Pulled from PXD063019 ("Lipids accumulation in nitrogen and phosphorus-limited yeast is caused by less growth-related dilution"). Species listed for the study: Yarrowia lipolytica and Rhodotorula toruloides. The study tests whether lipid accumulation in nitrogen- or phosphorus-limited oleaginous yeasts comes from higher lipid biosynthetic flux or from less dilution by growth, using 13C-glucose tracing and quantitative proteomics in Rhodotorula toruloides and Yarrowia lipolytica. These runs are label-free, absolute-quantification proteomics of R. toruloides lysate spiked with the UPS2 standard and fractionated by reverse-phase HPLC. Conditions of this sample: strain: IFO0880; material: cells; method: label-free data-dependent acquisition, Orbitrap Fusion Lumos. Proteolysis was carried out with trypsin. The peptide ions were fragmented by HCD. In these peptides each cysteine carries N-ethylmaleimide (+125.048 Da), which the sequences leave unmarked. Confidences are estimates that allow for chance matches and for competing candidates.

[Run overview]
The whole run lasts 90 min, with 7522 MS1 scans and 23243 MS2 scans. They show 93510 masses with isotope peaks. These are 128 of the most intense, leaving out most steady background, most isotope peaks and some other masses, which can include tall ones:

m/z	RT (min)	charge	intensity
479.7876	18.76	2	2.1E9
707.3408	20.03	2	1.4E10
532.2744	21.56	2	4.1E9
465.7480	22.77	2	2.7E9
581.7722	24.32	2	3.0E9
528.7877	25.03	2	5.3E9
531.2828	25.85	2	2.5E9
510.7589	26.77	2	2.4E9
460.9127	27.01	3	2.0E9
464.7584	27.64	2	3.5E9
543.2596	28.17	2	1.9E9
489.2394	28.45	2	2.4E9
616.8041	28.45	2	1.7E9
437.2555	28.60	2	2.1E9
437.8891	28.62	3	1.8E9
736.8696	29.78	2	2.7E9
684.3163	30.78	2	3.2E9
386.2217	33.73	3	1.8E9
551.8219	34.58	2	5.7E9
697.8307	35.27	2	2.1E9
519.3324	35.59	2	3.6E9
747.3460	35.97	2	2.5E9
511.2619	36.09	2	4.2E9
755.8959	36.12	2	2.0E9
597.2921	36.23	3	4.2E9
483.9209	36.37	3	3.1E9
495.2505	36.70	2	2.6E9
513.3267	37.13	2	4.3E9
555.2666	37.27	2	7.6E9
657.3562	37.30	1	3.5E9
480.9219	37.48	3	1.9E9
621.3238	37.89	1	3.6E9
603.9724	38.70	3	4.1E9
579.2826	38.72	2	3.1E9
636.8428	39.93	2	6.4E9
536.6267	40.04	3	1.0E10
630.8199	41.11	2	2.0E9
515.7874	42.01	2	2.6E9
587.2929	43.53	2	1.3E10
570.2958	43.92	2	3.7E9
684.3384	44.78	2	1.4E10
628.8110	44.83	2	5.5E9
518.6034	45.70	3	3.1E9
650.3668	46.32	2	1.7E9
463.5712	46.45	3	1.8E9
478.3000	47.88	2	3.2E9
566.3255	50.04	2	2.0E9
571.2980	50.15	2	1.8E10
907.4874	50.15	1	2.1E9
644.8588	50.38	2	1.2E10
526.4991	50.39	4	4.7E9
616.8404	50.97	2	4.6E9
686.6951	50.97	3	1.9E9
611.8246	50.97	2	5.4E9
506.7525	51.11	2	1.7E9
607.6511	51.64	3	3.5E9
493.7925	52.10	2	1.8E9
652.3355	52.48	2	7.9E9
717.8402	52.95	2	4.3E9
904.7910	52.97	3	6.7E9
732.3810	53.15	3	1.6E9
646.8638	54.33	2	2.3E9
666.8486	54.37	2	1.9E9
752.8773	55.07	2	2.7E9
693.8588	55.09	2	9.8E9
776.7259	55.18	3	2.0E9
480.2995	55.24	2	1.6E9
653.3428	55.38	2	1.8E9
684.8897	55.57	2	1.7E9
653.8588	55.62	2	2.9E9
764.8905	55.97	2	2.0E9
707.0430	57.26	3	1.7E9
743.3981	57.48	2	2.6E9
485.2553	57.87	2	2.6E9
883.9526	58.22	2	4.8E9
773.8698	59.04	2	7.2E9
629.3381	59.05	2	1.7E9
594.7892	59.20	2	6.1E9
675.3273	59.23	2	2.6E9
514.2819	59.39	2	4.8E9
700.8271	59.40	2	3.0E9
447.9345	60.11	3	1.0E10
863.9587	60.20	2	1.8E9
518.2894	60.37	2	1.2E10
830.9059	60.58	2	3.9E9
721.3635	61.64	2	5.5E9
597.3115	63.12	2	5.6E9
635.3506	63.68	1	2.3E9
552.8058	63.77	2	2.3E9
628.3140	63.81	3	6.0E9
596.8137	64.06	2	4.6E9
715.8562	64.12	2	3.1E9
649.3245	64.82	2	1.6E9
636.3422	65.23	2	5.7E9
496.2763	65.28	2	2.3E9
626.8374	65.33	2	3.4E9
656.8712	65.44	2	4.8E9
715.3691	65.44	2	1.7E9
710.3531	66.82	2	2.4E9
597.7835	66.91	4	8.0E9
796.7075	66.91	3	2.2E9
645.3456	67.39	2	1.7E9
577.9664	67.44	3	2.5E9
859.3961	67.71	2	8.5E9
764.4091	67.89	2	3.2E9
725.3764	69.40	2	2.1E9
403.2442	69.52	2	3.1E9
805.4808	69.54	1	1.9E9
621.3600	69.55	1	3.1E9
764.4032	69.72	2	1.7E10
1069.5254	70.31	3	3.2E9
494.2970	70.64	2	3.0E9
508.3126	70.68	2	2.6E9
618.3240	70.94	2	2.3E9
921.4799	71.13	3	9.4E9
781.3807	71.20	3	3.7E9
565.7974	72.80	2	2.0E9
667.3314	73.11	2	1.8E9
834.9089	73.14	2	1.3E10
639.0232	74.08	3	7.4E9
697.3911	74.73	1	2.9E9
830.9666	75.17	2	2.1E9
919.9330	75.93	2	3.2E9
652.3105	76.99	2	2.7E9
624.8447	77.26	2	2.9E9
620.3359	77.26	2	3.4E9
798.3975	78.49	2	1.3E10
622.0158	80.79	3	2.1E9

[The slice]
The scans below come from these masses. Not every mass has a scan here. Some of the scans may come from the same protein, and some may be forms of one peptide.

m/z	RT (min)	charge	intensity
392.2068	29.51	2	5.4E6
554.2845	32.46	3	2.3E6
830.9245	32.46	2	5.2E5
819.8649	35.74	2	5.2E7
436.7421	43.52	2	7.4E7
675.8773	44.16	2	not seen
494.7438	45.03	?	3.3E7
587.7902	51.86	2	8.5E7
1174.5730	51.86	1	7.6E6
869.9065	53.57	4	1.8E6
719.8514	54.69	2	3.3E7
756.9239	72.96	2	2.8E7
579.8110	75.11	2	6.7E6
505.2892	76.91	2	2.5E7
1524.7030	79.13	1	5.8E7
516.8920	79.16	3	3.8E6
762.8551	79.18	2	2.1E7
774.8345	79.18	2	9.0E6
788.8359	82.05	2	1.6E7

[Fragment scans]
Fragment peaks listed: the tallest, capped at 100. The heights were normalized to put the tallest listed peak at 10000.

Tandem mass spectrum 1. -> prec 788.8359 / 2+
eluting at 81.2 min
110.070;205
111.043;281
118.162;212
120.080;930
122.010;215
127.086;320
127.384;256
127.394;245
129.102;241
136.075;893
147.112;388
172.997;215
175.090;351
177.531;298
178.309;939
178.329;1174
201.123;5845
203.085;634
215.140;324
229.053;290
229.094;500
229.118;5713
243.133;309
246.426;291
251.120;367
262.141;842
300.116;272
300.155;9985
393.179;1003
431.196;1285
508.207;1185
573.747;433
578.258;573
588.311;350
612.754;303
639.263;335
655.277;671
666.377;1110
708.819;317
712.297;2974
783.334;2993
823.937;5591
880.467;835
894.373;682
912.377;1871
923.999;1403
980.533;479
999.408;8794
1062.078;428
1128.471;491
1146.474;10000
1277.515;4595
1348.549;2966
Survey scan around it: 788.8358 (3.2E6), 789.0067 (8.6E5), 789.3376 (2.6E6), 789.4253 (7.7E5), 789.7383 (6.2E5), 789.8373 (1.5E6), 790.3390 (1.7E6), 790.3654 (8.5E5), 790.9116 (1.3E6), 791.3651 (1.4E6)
Putative IDs:
  DLAMFSEAGFDMDK (high, 99%)
Annotated peaks: {"147.112": "y1", "262.141": "y2", "393.179": "y3", "508.207": "y4", "655.277": "y5", "712.297": "y6", "783.334": "y7", "912.377": "y8", "999.408": "y9", "1146.474": "y10", "573.747": "y10 2+", "1277.515": "y11", "639.263": "y11 2+", "1348.549": "y12", "229.118": "b2", "300.155": "b3", "431.196": "b4", "578.258": "b5", "129.102": "y1-H2O", "894.373": "y8-H2O", "1128.471": "y10-H2O", "201.123": "a2", "175.090": "internal AM-CO", "203.085": "internal AM", "120.080": "immonium F"}

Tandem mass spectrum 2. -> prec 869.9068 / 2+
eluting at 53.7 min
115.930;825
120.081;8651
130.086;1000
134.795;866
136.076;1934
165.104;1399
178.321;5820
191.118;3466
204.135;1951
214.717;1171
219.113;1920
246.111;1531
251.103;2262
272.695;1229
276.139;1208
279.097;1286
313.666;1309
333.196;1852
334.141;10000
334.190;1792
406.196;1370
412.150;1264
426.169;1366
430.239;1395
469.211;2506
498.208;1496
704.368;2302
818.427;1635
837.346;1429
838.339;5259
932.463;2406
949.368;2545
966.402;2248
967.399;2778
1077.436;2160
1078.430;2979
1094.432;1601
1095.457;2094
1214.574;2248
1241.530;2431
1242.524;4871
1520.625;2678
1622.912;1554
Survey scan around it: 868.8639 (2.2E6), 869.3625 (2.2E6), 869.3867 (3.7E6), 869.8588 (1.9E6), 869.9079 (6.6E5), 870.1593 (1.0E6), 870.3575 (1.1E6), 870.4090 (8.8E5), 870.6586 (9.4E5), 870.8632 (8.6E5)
Putative IDs: no confident match

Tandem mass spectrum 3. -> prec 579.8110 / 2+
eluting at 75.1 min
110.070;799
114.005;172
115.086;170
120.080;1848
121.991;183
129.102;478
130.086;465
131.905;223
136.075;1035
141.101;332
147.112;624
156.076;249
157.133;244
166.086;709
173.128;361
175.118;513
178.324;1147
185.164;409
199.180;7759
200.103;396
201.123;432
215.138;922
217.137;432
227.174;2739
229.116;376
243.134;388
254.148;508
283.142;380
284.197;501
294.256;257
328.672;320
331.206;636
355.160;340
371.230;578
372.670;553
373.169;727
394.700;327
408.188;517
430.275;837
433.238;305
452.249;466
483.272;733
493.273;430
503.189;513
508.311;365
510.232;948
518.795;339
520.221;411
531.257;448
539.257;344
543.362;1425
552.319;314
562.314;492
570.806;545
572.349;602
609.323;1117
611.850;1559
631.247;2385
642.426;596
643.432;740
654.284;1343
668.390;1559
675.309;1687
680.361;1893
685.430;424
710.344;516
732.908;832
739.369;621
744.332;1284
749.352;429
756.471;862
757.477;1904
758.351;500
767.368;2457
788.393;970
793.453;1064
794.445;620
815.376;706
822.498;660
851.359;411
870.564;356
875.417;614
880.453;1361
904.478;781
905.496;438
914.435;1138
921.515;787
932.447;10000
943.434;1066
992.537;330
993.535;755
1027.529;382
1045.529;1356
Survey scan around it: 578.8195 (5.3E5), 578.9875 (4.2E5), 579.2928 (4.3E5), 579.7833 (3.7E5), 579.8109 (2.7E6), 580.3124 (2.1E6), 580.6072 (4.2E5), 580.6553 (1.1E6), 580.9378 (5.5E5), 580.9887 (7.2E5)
Putative IDs:
  LLGSLGSHDLF (high, 99%)
Annotated peaks: {"166.086": "y1", "531.257": "y4", "675.309": "y6", "788.393": "y7", "394.700": "y7 2+", "875.417": "y8", "932.447": "y9", "1045.529": "y10", "227.174": "b2", "284.197": "b3", "371.230": "b4", "880.453": "b9", "993.535": "b10", "914.435": "y9-H2O", "1027.529": "y10-H2O", "199.180": "a2", "570.806": "p-H2O 2+", "173.128": "internal SL-CO", "201.123": "internal SL", "229.116": "internal DL", "110.070": "immonium H", "120.080": "immonium F"}

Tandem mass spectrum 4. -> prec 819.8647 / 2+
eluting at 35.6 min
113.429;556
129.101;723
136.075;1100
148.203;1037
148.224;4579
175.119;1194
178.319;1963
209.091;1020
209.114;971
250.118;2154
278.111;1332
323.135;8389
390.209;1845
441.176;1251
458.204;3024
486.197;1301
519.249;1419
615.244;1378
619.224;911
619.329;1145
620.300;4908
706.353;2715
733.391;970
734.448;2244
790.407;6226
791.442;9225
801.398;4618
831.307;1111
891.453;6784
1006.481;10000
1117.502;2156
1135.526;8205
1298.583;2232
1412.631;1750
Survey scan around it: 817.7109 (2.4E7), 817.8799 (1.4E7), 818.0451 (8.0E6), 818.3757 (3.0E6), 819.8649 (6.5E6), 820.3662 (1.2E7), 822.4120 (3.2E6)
Putative IDs:
  EPNYEDTGITENTR (high, 99%)
Annotated peaks: {"175.119": "y1", "390.209": "y3", "519.249": "y4", "620.300": "y5", "733.391": "y6", "790.407": "y7", "891.453": "y8", "1006.481": "y9", "1135.526": "y10", "1298.583": "y11", "1412.631": "y12", "1117.502": "y10-H2O", "209.091": "b2-H2O", "323.135": "b3-H2O", "486.197": "b4-H2O", "615.244": "b5-H2O", "831.307": "b7-H2O", "136.075": "immonium Y"}

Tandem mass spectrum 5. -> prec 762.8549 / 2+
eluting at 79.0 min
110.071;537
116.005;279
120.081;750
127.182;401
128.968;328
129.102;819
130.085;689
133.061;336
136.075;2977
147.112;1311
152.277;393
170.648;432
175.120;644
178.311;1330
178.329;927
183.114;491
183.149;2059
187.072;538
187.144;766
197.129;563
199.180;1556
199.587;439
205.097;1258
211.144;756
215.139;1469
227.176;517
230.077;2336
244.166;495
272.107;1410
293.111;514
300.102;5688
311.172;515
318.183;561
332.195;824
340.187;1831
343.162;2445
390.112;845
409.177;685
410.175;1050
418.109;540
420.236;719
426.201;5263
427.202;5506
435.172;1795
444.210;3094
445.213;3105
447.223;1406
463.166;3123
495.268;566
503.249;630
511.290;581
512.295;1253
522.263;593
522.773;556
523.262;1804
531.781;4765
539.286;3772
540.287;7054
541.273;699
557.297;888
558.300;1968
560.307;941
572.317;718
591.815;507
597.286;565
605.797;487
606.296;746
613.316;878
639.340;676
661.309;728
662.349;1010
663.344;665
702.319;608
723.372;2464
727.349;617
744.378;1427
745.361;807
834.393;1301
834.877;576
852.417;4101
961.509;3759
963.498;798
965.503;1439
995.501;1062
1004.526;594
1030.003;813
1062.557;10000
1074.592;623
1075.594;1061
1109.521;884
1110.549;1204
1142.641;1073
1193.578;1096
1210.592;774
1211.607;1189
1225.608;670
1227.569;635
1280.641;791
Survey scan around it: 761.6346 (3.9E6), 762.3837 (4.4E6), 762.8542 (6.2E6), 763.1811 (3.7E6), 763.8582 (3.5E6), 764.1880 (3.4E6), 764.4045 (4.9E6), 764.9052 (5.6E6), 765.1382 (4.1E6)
Putative IDs:
  CAYPIEYIDNAK (high, 99%)
Annotated peaks: {"147.112": "y1", "332.195": "y3", "447.223": "y4", "560.307": "y5", "723.372": "y6", "852.417": "y7", "965.503": "y8", "1062.557": "y9", "531.781": "y9 2+", "1225.608": "y10", "613.316": "y10 2+", "300.102": "b2", "463.166": "b3", "129.102": "y1-H2O", "130.085": "y1-NH3", "834.393": "y7-H2O", "522.773": "y9-H2O 2+", "523.262": "y9-NH3 2+", "272.107": "a2", "435.172": "a3", "340.187": "internal PIE", "343.162": "internal IDN", "136.075": "immonium Y"}

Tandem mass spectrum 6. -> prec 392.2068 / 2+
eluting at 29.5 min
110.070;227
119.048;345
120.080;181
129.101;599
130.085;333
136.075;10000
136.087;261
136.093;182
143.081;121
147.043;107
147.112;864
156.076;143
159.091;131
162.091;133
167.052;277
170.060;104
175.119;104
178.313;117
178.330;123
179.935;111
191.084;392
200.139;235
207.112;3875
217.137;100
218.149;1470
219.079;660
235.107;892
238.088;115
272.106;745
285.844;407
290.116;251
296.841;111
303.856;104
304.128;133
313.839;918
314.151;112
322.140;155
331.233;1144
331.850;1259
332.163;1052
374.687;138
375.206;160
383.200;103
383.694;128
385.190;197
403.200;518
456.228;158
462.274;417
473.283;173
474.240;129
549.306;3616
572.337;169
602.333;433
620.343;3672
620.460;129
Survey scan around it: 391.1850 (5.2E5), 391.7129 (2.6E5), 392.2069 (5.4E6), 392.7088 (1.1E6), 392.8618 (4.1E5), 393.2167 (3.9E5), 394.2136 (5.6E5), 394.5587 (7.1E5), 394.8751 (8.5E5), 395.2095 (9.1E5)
Putative IDs:
  YASMLAK (high, 99%)
Annotated peaks: {"147.112": "y1", "218.149": "y2", "331.233": "y3", "462.274": "y4", "549.306": "y5", "620.343": "y6", "235.107": "b2", "322.140": "b3", "129.101": "y1-H2O", "130.085": "y1-NH3", "200.139": "y2-H2O", "602.333": "y6-H2O", "304.128": "b3-H2O", "207.112": "a2", "383.200": "p-H2O 2+", "383.694": "p-NH3 2+", "191.084": "internal SM-CO", "219.079": "internal SM", "272.106": "internal ASM-H2O", "290.116": "internal ASM", "314.151": "internal SML-H2O", "332.163": "internal SML", "403.200": "internal ASML", "136.075": "immonium Y"}

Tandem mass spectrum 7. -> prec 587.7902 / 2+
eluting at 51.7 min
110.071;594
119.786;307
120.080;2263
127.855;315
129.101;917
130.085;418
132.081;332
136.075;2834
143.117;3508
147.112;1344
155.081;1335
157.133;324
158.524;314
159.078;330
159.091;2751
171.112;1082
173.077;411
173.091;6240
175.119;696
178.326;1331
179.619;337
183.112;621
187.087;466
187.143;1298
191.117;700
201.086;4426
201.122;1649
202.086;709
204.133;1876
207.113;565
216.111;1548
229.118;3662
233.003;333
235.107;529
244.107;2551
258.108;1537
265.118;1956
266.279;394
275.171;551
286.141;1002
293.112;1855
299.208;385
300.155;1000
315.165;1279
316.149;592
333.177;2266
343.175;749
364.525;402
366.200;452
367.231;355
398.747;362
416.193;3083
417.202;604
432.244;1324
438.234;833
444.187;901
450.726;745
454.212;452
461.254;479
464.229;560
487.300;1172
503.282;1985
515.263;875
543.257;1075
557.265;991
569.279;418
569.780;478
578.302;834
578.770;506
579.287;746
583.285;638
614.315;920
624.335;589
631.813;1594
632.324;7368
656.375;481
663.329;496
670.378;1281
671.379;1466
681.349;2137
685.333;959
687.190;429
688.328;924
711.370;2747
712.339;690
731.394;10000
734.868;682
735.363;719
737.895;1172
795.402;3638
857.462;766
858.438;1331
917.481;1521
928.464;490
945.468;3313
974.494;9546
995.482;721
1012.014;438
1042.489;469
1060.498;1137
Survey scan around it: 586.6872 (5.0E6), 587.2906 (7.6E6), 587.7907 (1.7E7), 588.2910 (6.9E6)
Putative IDs:
  AEGWVEAVEGK (high, 99%)
Annotated peaks: {"147.112": "y1", "204.133": "y2", "333.177": "y3", "432.244": "y4", "503.282": "y5", "632.324": "y6", "731.394": "y7", "366.200": "y7 2+", "917.481": "y8", "974.494": "y9", "201.086": "b2", "258.108": "b3", "444.187": "b4", "543.257": "b5", "129.101": "y1-H2O", "130.085": "y1-NH3", "315.165": "y3-H2O", "316.149": "y3-NH3", "614.315": "y6-H2O", "450.726": "y8-NH3 2+", "173.091": "a2", "416.193": "a4", "515.263": "a5", "143.117": "internal AV-CO", "171.112": "internal AV", "201.122": "internal VE-CO", "216.111": "internal GW-CO", "229.118": "internal VE", "244.107": "internal GW", "286.141": "internal VEG", "300.155": "internal VEA", "343.175": "internal GWV", "159.091": "immonium W"}

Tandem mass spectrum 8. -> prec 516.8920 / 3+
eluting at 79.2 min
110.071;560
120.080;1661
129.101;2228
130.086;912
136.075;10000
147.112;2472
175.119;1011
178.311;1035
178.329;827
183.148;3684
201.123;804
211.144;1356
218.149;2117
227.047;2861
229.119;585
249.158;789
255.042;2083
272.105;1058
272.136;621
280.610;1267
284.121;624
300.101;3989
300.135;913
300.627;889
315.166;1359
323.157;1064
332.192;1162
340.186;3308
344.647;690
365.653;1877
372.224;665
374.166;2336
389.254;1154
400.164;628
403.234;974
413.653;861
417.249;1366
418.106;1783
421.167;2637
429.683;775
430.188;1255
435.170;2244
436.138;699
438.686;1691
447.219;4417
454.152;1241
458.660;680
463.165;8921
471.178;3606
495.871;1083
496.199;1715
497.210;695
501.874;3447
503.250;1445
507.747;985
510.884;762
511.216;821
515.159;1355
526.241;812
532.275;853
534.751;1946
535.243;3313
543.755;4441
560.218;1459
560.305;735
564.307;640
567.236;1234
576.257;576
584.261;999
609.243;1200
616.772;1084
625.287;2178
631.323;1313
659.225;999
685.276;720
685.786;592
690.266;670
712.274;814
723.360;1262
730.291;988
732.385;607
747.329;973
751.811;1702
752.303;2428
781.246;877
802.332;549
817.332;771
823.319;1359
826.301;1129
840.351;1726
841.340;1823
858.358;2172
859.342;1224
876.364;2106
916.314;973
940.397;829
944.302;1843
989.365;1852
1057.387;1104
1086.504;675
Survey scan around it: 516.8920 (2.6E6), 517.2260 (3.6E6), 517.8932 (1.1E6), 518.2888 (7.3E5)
Relative to scan 5, this peptide measures about 23.96 Da heavier. The peaks in common include scan 5's b2, b3, y1, y3, y4, y5 and y6. Moved by the same mass, divided by the ion's charge: that scan's y7 to 876.364, y9 to 1086.504, y9 2+ to 543.755, y10 2+ to 625.287.
Putative IDs:
  CAYPIEYIDNAK, carrying an aluminium ion in place of three protons (+23.958 Da) at an undetermined site (fairly high, 90%)
Annotated peaks: {"147.112": "y1", "218.149": "y2", "332.192": "y3", "447.219": "y4", "560.305": "y5", "723.360": "y6", "876.364": "y7", "438.686": "y7 2+", "1086.504": "y9", "543.755": "y9 2+", "625.287": "y10 2+", "300.101": "b2", "463.165": "b3", "560.218": "b4", "826.301": "b6", "989.365": "b7", "129.101": "y1-H2O", "130.086": "y1-NH3", "201.123": "y2-NH3", "315.166": "y3-NH3", "430.188": "y4-NH3", "858.358": "y7-H2O", "859.342": "y7-NH3", "429.683": "y7-H2O 2+", "534.751": "y9-H2O 2+", "535.243": "y9-NH3 2+", "616.772": "y10-NH3 2+", "272.105": "a2", "435.170": "a3", "510.884": "p-H2O 3+", "511.216": "p-NH3 3+", "183.148": "internal PI-CO", "211.144": "internal PI", "229.119": "internal ID", "136.075": "immonium Y"}

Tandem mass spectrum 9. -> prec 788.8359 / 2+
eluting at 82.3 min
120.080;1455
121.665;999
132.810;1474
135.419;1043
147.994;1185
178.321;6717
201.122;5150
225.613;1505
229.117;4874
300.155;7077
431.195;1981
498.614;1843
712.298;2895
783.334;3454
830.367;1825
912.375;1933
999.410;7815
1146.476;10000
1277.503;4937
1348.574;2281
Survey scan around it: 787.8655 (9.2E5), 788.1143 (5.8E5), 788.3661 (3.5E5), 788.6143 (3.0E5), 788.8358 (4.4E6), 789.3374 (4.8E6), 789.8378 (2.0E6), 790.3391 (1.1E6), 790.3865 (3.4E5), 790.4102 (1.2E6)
The same precursor as scan 1. The peaks in common include that scan's b3, b4, y6, y7, y8, y9, y10 and y11.
Putative IDs:
  DLAMFSEAGFDMDK (high, 99%)
Annotated peaks: {"712.298": "y6", "783.334": "y7", "912.375": "y8", "999.410": "y9", "1146.476": "y10", "1277.503": "y11", "229.117": "b2", "300.155": "b3", "431.195": "b4", "201.122": "a2", "120.080": "immonium F"}

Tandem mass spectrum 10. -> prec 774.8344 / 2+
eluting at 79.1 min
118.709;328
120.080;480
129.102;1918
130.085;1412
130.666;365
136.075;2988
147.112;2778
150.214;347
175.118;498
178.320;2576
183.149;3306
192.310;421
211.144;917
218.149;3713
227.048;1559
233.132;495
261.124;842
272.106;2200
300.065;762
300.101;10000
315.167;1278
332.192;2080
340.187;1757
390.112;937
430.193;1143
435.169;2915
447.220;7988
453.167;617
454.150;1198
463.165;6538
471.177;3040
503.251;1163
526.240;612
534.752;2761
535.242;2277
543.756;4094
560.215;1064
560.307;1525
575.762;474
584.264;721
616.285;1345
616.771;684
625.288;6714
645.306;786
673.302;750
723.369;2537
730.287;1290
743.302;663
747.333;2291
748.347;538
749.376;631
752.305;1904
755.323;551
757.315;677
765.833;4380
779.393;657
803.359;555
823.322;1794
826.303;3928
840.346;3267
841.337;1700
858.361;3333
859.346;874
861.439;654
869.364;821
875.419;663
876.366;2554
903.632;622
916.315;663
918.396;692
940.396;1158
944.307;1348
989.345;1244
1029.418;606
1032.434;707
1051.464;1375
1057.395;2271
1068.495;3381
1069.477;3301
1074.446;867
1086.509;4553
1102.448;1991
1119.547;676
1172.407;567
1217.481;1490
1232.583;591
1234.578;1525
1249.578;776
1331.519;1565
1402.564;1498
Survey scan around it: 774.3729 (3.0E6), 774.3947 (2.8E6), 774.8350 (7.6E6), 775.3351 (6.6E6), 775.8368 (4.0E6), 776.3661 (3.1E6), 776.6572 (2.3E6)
Same neutral mass as scan 8, in a different charge state and at about the same time. The peaks in common include scan 8's y3, y4, y5, y6, y7, y9, y9 2+ and y10 2+.
Putative IDs:
  CAYPIEYIDNAK with an aluminium ion in place of three protons (+23.958 Da); the site is not settled (fairly high, 90%)
Annotated peaks: {"147.112": "y1", "218.149": "y2", "332.192": "y3", "447.220": "y4", "560.307": "y5", "723.369": "y6", "876.366": "y7", "1086.509": "y9", "543.756": "y9 2+", "1249.578": "y10", "625.288": "y10 2+", "300.101": "b2", "463.165": "b3", "560.215": "b4", "673.302": "b5", "826.303": "b6", "1102.448": "b8", "1217.481": "b9", "1331.519": "b10", "1402.564": "b11", "129.102": "y1-H2O", "130.085": "y1-NH3", "315.167": "y3-NH3", "430.193": "y4-NH3", "858.361": "y7-H2O", "859.346": "y7-NH3", "1068.495": "y9-H2O", "1069.477": "y9-NH3", "534.752": "y9-H2O 2+", "535.242": "y9-NH3 2+", "616.285": "y10-H2O 2+", "616.771": "y10-NH3 2+", "272.106": "a2", "435.169": "a3", "645.306": "a5", "765.833": "p-H2O 2+", "183.149": "internal PI-CO", "211.144": "internal PI", "261.124": "internal YP", "755.323": "internal PIE(al)YID", "136.075": "immonium Y"}

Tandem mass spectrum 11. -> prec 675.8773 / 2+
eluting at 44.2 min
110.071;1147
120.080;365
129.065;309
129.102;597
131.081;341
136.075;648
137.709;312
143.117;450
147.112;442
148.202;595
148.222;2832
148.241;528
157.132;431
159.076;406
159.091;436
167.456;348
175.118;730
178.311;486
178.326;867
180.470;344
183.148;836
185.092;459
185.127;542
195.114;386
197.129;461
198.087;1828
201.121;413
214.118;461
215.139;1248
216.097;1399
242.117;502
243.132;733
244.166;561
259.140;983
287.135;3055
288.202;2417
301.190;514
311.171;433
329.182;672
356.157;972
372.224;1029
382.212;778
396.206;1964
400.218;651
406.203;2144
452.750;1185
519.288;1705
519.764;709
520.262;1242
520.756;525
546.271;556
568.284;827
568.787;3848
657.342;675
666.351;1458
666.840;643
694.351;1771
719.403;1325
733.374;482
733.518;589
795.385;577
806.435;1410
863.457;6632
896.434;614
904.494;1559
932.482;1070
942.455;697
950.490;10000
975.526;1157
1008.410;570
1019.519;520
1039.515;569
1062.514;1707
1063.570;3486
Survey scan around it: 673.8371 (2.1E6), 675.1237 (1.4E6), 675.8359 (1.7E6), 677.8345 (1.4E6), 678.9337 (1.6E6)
Putative IDs: no reliable match
A peptide near this m/z would explain some peaks: ASGALSGSSIISSGR, charge 2, m/z 675.35; its peaks: b2 159.076, y1 175.118, b3 216.097, b4 287.135, b5 400.218, y4 406.203, y5 519.288, y7 719.403, y8 806.435, y9 863.457, y10 950.490, y11 1063.570

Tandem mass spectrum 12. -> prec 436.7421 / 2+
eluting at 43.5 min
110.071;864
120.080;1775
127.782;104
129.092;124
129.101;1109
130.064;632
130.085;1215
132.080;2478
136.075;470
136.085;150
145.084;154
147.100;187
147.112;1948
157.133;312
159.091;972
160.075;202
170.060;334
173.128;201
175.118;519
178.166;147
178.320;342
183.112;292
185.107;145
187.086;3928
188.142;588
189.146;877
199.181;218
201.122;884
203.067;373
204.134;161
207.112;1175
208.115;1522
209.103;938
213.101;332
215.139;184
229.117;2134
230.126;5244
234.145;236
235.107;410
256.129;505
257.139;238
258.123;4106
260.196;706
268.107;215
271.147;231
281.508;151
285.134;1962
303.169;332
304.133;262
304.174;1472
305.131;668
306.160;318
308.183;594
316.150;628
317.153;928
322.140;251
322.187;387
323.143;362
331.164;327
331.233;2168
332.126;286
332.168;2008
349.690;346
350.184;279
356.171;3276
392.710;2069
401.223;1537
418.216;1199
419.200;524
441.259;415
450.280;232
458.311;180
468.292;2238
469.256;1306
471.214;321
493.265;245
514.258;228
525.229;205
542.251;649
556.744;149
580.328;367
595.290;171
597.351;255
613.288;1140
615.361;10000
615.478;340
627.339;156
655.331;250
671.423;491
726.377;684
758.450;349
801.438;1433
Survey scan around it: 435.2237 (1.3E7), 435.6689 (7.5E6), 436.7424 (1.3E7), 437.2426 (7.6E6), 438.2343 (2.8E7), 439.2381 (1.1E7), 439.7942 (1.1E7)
Putative IDs:
  AWFHALK (high, 99%)
Annotated peaks: {"147.112": "y1", "260.196": "y2", "331.233": "y3", "468.292": "y4", "615.361": "y5", "308.183": "y5 2+", "801.438": "y6", "401.223": "y6 2+", "258.123": "b2", "542.251": "b4", "613.288": "b5", "726.377": "b6", "129.101": "y1-H2O", "130.085": "y1-NH3", "450.280": "y4-H2O", "392.710": "y6-NH3 2+", "230.126": "a2", "514.258": "a4", "209.103": "internal HA", "257.139": "internal FH-CO", "285.134": "internal FH", "322.187": "internal HAL", "356.171": "internal FHA", "469.256": "internal FHAL", "471.214": "internal WFH", "110.071": "immonium H", "120.080": "immonium F", "159.091": "immonium W"}

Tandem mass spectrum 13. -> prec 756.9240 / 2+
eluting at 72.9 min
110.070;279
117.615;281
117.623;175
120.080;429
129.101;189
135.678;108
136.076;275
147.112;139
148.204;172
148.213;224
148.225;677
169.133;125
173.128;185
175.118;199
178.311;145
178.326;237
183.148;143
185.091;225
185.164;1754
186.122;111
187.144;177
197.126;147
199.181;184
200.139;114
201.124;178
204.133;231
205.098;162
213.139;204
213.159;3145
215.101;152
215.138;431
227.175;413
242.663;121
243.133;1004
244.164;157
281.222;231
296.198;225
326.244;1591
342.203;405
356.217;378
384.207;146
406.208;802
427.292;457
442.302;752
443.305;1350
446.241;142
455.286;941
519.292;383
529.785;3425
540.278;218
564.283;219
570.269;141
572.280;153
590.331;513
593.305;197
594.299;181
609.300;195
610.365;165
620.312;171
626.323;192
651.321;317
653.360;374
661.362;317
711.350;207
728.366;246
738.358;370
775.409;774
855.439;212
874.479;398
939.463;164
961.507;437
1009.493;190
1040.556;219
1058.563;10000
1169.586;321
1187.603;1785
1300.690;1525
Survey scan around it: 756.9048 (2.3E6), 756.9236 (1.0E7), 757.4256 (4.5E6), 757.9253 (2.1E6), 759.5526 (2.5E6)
Putative IDs:
  VLLEPSVNAAIW(ox)GK (fairly high, 90%)
Annotated peaks: {"147.112": "y1", "204.133": "y2", "406.208": "y3", "519.292": "y4", "590.331": "y5", "661.362": "y6", "775.409": "y7", "874.479": "y8", "961.507": "y9", "1058.563": "y10", "529.785": "y10 2+", "1187.603": "y11", "594.299": "y11 2+", "1300.690": "y12", "213.159": "b2", "326.244": "b3", "455.286": "b4", "129.101": "y1-H2O", "186.122": "y2-H2O", "1040.556": "y10-H2O", "1169.586": "y11-H2O", "185.164": "a2", "427.292": "a4", "185.091": "internal PS", "199.181": "internal LL-CO", "215.138": "internal LE-CO", "227.175": "internal LL", "243.133": "internal LE", "356.217": "internal LLE", "540.278": "internal PSVNAA"}

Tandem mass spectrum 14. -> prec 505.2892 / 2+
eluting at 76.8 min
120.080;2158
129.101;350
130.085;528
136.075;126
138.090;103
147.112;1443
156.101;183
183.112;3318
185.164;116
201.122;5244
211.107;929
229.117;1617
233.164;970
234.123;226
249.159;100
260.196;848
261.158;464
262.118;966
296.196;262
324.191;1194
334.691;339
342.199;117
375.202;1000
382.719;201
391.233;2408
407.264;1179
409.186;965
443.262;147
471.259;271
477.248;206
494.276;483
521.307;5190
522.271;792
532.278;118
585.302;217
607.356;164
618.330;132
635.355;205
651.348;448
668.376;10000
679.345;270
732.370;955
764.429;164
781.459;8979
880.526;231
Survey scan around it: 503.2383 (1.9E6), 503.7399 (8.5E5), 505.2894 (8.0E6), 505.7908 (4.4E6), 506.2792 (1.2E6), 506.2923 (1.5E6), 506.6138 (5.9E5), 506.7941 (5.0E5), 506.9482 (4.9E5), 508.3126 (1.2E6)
Putative IDs:
  EVLFNFIK (high, 99%)
Annotated peaks: {"147.112": "y1", "260.196": "y2", "407.264": "y3", "521.307": "y4", "261.158": "y4 2+", "668.376": "y5", "334.691": "y5 2+", "781.459": "y6", "391.233": "y6 2+", "880.526": "y7", "229.117": "b2", "342.199": "b3", "129.101": "y1-H2O", "130.085": "y1-NH3", "651.348": "y5-NH3", "764.429": "y6-NH3", "382.719": "y6-NH3 2+", "211.107": "b2-H2O", "324.191": "b3-H2O", "471.259": "b4-H2O", "585.302": "b5-H2O", "732.370": "b6-H2O", "201.122": "a2", "234.123": "internal FN-CO", "262.118": "internal FN", "375.202": "internal LFN", "409.186": "internal FNF", "522.271": "internal LFNF", "120.080": "immonium F"}

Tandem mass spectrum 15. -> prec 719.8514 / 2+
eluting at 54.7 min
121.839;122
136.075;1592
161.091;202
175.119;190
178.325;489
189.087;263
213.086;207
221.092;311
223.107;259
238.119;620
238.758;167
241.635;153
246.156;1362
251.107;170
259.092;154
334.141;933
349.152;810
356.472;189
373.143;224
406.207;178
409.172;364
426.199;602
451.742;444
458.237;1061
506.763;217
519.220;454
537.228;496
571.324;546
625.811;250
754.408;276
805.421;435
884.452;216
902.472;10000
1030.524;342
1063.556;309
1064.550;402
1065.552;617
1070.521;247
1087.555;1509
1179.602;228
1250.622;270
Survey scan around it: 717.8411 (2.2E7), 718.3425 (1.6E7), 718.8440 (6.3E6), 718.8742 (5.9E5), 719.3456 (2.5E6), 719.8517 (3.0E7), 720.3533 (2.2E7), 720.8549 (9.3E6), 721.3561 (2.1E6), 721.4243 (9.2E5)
Putative IDs:
  TSYGQPSFLPDAR (high, 99%)
Annotated peaks: {"175.119": "y1", "246.156": "y2", "458.237": "y4", "571.324": "y5", "805.421": "y7", "902.472": "y8", "451.742": "y8 2+", "1030.524": "y9", "1087.555": "y10", "1250.622": "y11", "625.811": "y11 2+", "189.087": "b2", "409.172": "b4", "537.228": "b5", "884.452": "y8-H2O", "506.763": "y9-H2O 2+", "1070.521": "y10-NH3", "334.141": "b3-H2O", "519.220": "b5-H2O", "161.091": "a2", "213.086": "internal PD", "221.092": "internal YG", "349.152": "internal YGQ", "136.075": "immonium Y"}

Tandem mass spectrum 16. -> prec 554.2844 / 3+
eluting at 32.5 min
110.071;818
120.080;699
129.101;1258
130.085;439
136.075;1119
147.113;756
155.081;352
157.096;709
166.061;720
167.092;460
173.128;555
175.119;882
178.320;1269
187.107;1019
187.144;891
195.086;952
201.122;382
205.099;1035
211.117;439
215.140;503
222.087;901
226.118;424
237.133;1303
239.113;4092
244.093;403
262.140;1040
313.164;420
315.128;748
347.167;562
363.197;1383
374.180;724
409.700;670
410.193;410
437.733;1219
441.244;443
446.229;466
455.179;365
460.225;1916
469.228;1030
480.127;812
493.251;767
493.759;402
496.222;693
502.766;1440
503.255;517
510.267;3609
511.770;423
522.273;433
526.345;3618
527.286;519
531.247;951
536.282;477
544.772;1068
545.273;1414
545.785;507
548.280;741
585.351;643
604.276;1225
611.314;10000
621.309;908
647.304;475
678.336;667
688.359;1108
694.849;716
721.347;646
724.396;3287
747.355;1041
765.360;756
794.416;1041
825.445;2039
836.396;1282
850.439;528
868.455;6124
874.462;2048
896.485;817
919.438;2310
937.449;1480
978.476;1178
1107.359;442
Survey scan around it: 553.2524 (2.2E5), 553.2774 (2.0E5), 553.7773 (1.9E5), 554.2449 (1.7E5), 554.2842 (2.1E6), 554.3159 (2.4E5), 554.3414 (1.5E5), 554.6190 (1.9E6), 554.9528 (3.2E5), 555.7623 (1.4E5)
Putative IDs:
  VHQQQGSATITFTSR (high, 99%)
Annotated peaks: {"175.119": "y1", "363.197": "y3", "510.267": "y4", "611.314": "y5", "724.396": "y6", "825.445": "y7", "896.485": "y8", "237.133": "b2", "493.251": "b4", "621.309": "b5", "678.336": "b6", "765.360": "b7", "836.396": "b8", "937.449": "b9", "469.228": "b9 2+", "511.770": "y10-H2O 2+", "604.276": "b5-NH3", "747.355": "b7-H2O", "374.180": "b7-H2O 2+", "409.700": "b8-H2O 2+", "410.193": "b8-NH3 2+", "919.438": "b9-H2O", "460.225": "b9-H2O 2+", "548.280": "p-H2O 3+", "187.144": "internal TI-CO", "215.140": "internal TI", "110.071": "immonium H", "120.080": "immonium F"}

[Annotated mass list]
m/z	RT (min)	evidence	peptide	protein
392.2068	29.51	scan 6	YASMLAK	Phosphoenolpyruvate carboxykinase (ATP) (A0A2S9ZY59)
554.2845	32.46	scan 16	VHQQQGSATITFTSR	Dolichyl-diphosphooligosaccharide--protein glycosyltransferase subunit 1 (A0A0K3CAT3)
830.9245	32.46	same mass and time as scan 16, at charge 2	VHQQQGSATITFTSR	Dolichyl-diphosphooligosaccharide--protein glycosyltransferase subunit 1 (A0A0K3CAT3)
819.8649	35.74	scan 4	EPNYEDTGITENTR	Phosphoenolpyruvate carboxykinase (ATP) (A0A2S9ZY59)
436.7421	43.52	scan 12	AWFHALK	acylaminoacyl-peptidase (A0A0K3CPB2)
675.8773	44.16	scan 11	not assigned	-
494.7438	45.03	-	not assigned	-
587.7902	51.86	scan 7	AEGWVEAVEGK	Dolichyl-diphosphooligosaccharide--protein glycosyltransferase subunit 1 (A0A0K3CAT3)
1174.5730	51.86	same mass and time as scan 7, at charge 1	AEGWVEAVEGK	Dolichyl-diphosphooligosaccharide--protein glycosyltransferase subunit 1 (A0A0K3CAT3)
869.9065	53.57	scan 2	not assigned	-
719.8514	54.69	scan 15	TSYGQPSFLPDAR	acylaminoacyl-peptidase (A0A0K3CPB2)
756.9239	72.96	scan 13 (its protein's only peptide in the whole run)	VLLEPSVNAAIW(ox)GK	BY PROTMAP: gi|472586916|gb|EMS24415.1| large subunit ribosomal protein L31e [Rhodosporidium toruloides NP11] gi|647394905|emb|CDR36140.1| RHTO0S01e15148g1_1 [Rhodosporidium toruloides] (A0A0K3C8A6) (rests on one peptide)
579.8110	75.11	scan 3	LLGSLGSHDLF	Uncharacterized protein (A0A0K3CJ53)
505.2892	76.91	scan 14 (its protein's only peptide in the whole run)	EVLFNFIK	Symplekin tight junction protein C terminal-domain containing protein (A0A0K3CGS5) (rests on one peptide)
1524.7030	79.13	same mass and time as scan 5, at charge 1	CAYPIEYIDNAK	Phosphoenolpyruvate carboxykinase (ATP) (A0A2S9ZY59)
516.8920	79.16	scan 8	CAYPIEYIDNAK with an aluminium ion in place of three protons (+23.958 Da); the site is not settled	Phosphoenolpyruvate carboxykinase (ATP) (A0A2S9ZY59)
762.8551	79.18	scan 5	CAYPIEYIDNAK	Phosphoenolpyruvate carboxykinase (ATP) (A0A2S9ZY59)
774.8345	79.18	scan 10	CAYPIEYIDNAK + an aluminium ion in place of three protons (+23.958 Da) (site open)	Phosphoenolpyruvate carboxykinase (ATP) (A0A2S9ZY59)
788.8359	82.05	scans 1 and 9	DLAMFSEAGFDMDK	Phosphoenolpyruvate carboxykinase (ATP) (A0A2S9ZY59)

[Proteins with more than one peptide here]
- Scans 1, 4, 5, 6, 8, 9 and 10: 4 peptides of Phosphoenolpyruvate carboxykinase (ATP) (AAT19DRAFT_10841, A0A2S9ZY59). These scans cover residues 134-147, 439-464 and 540-546 of its 662 residues.
- Scans 7 and 16: 2 peptides of Dolichyl-diphosphooligosaccharide--protein glycosyltransferase subunit 1 (FGENESH: predicted gene_3.69, A0A0K3CAT3). These scans cover residues 84-94 and 202-216 of its 515 residues.
- Scans 12 and 15: 2 peptides of acylaminoacyl-peptidase (FGENESH: predicted gene_14.224, A0A0K3CPB2). These scans cover residues 285-297 and 789-795 of its 839 residues.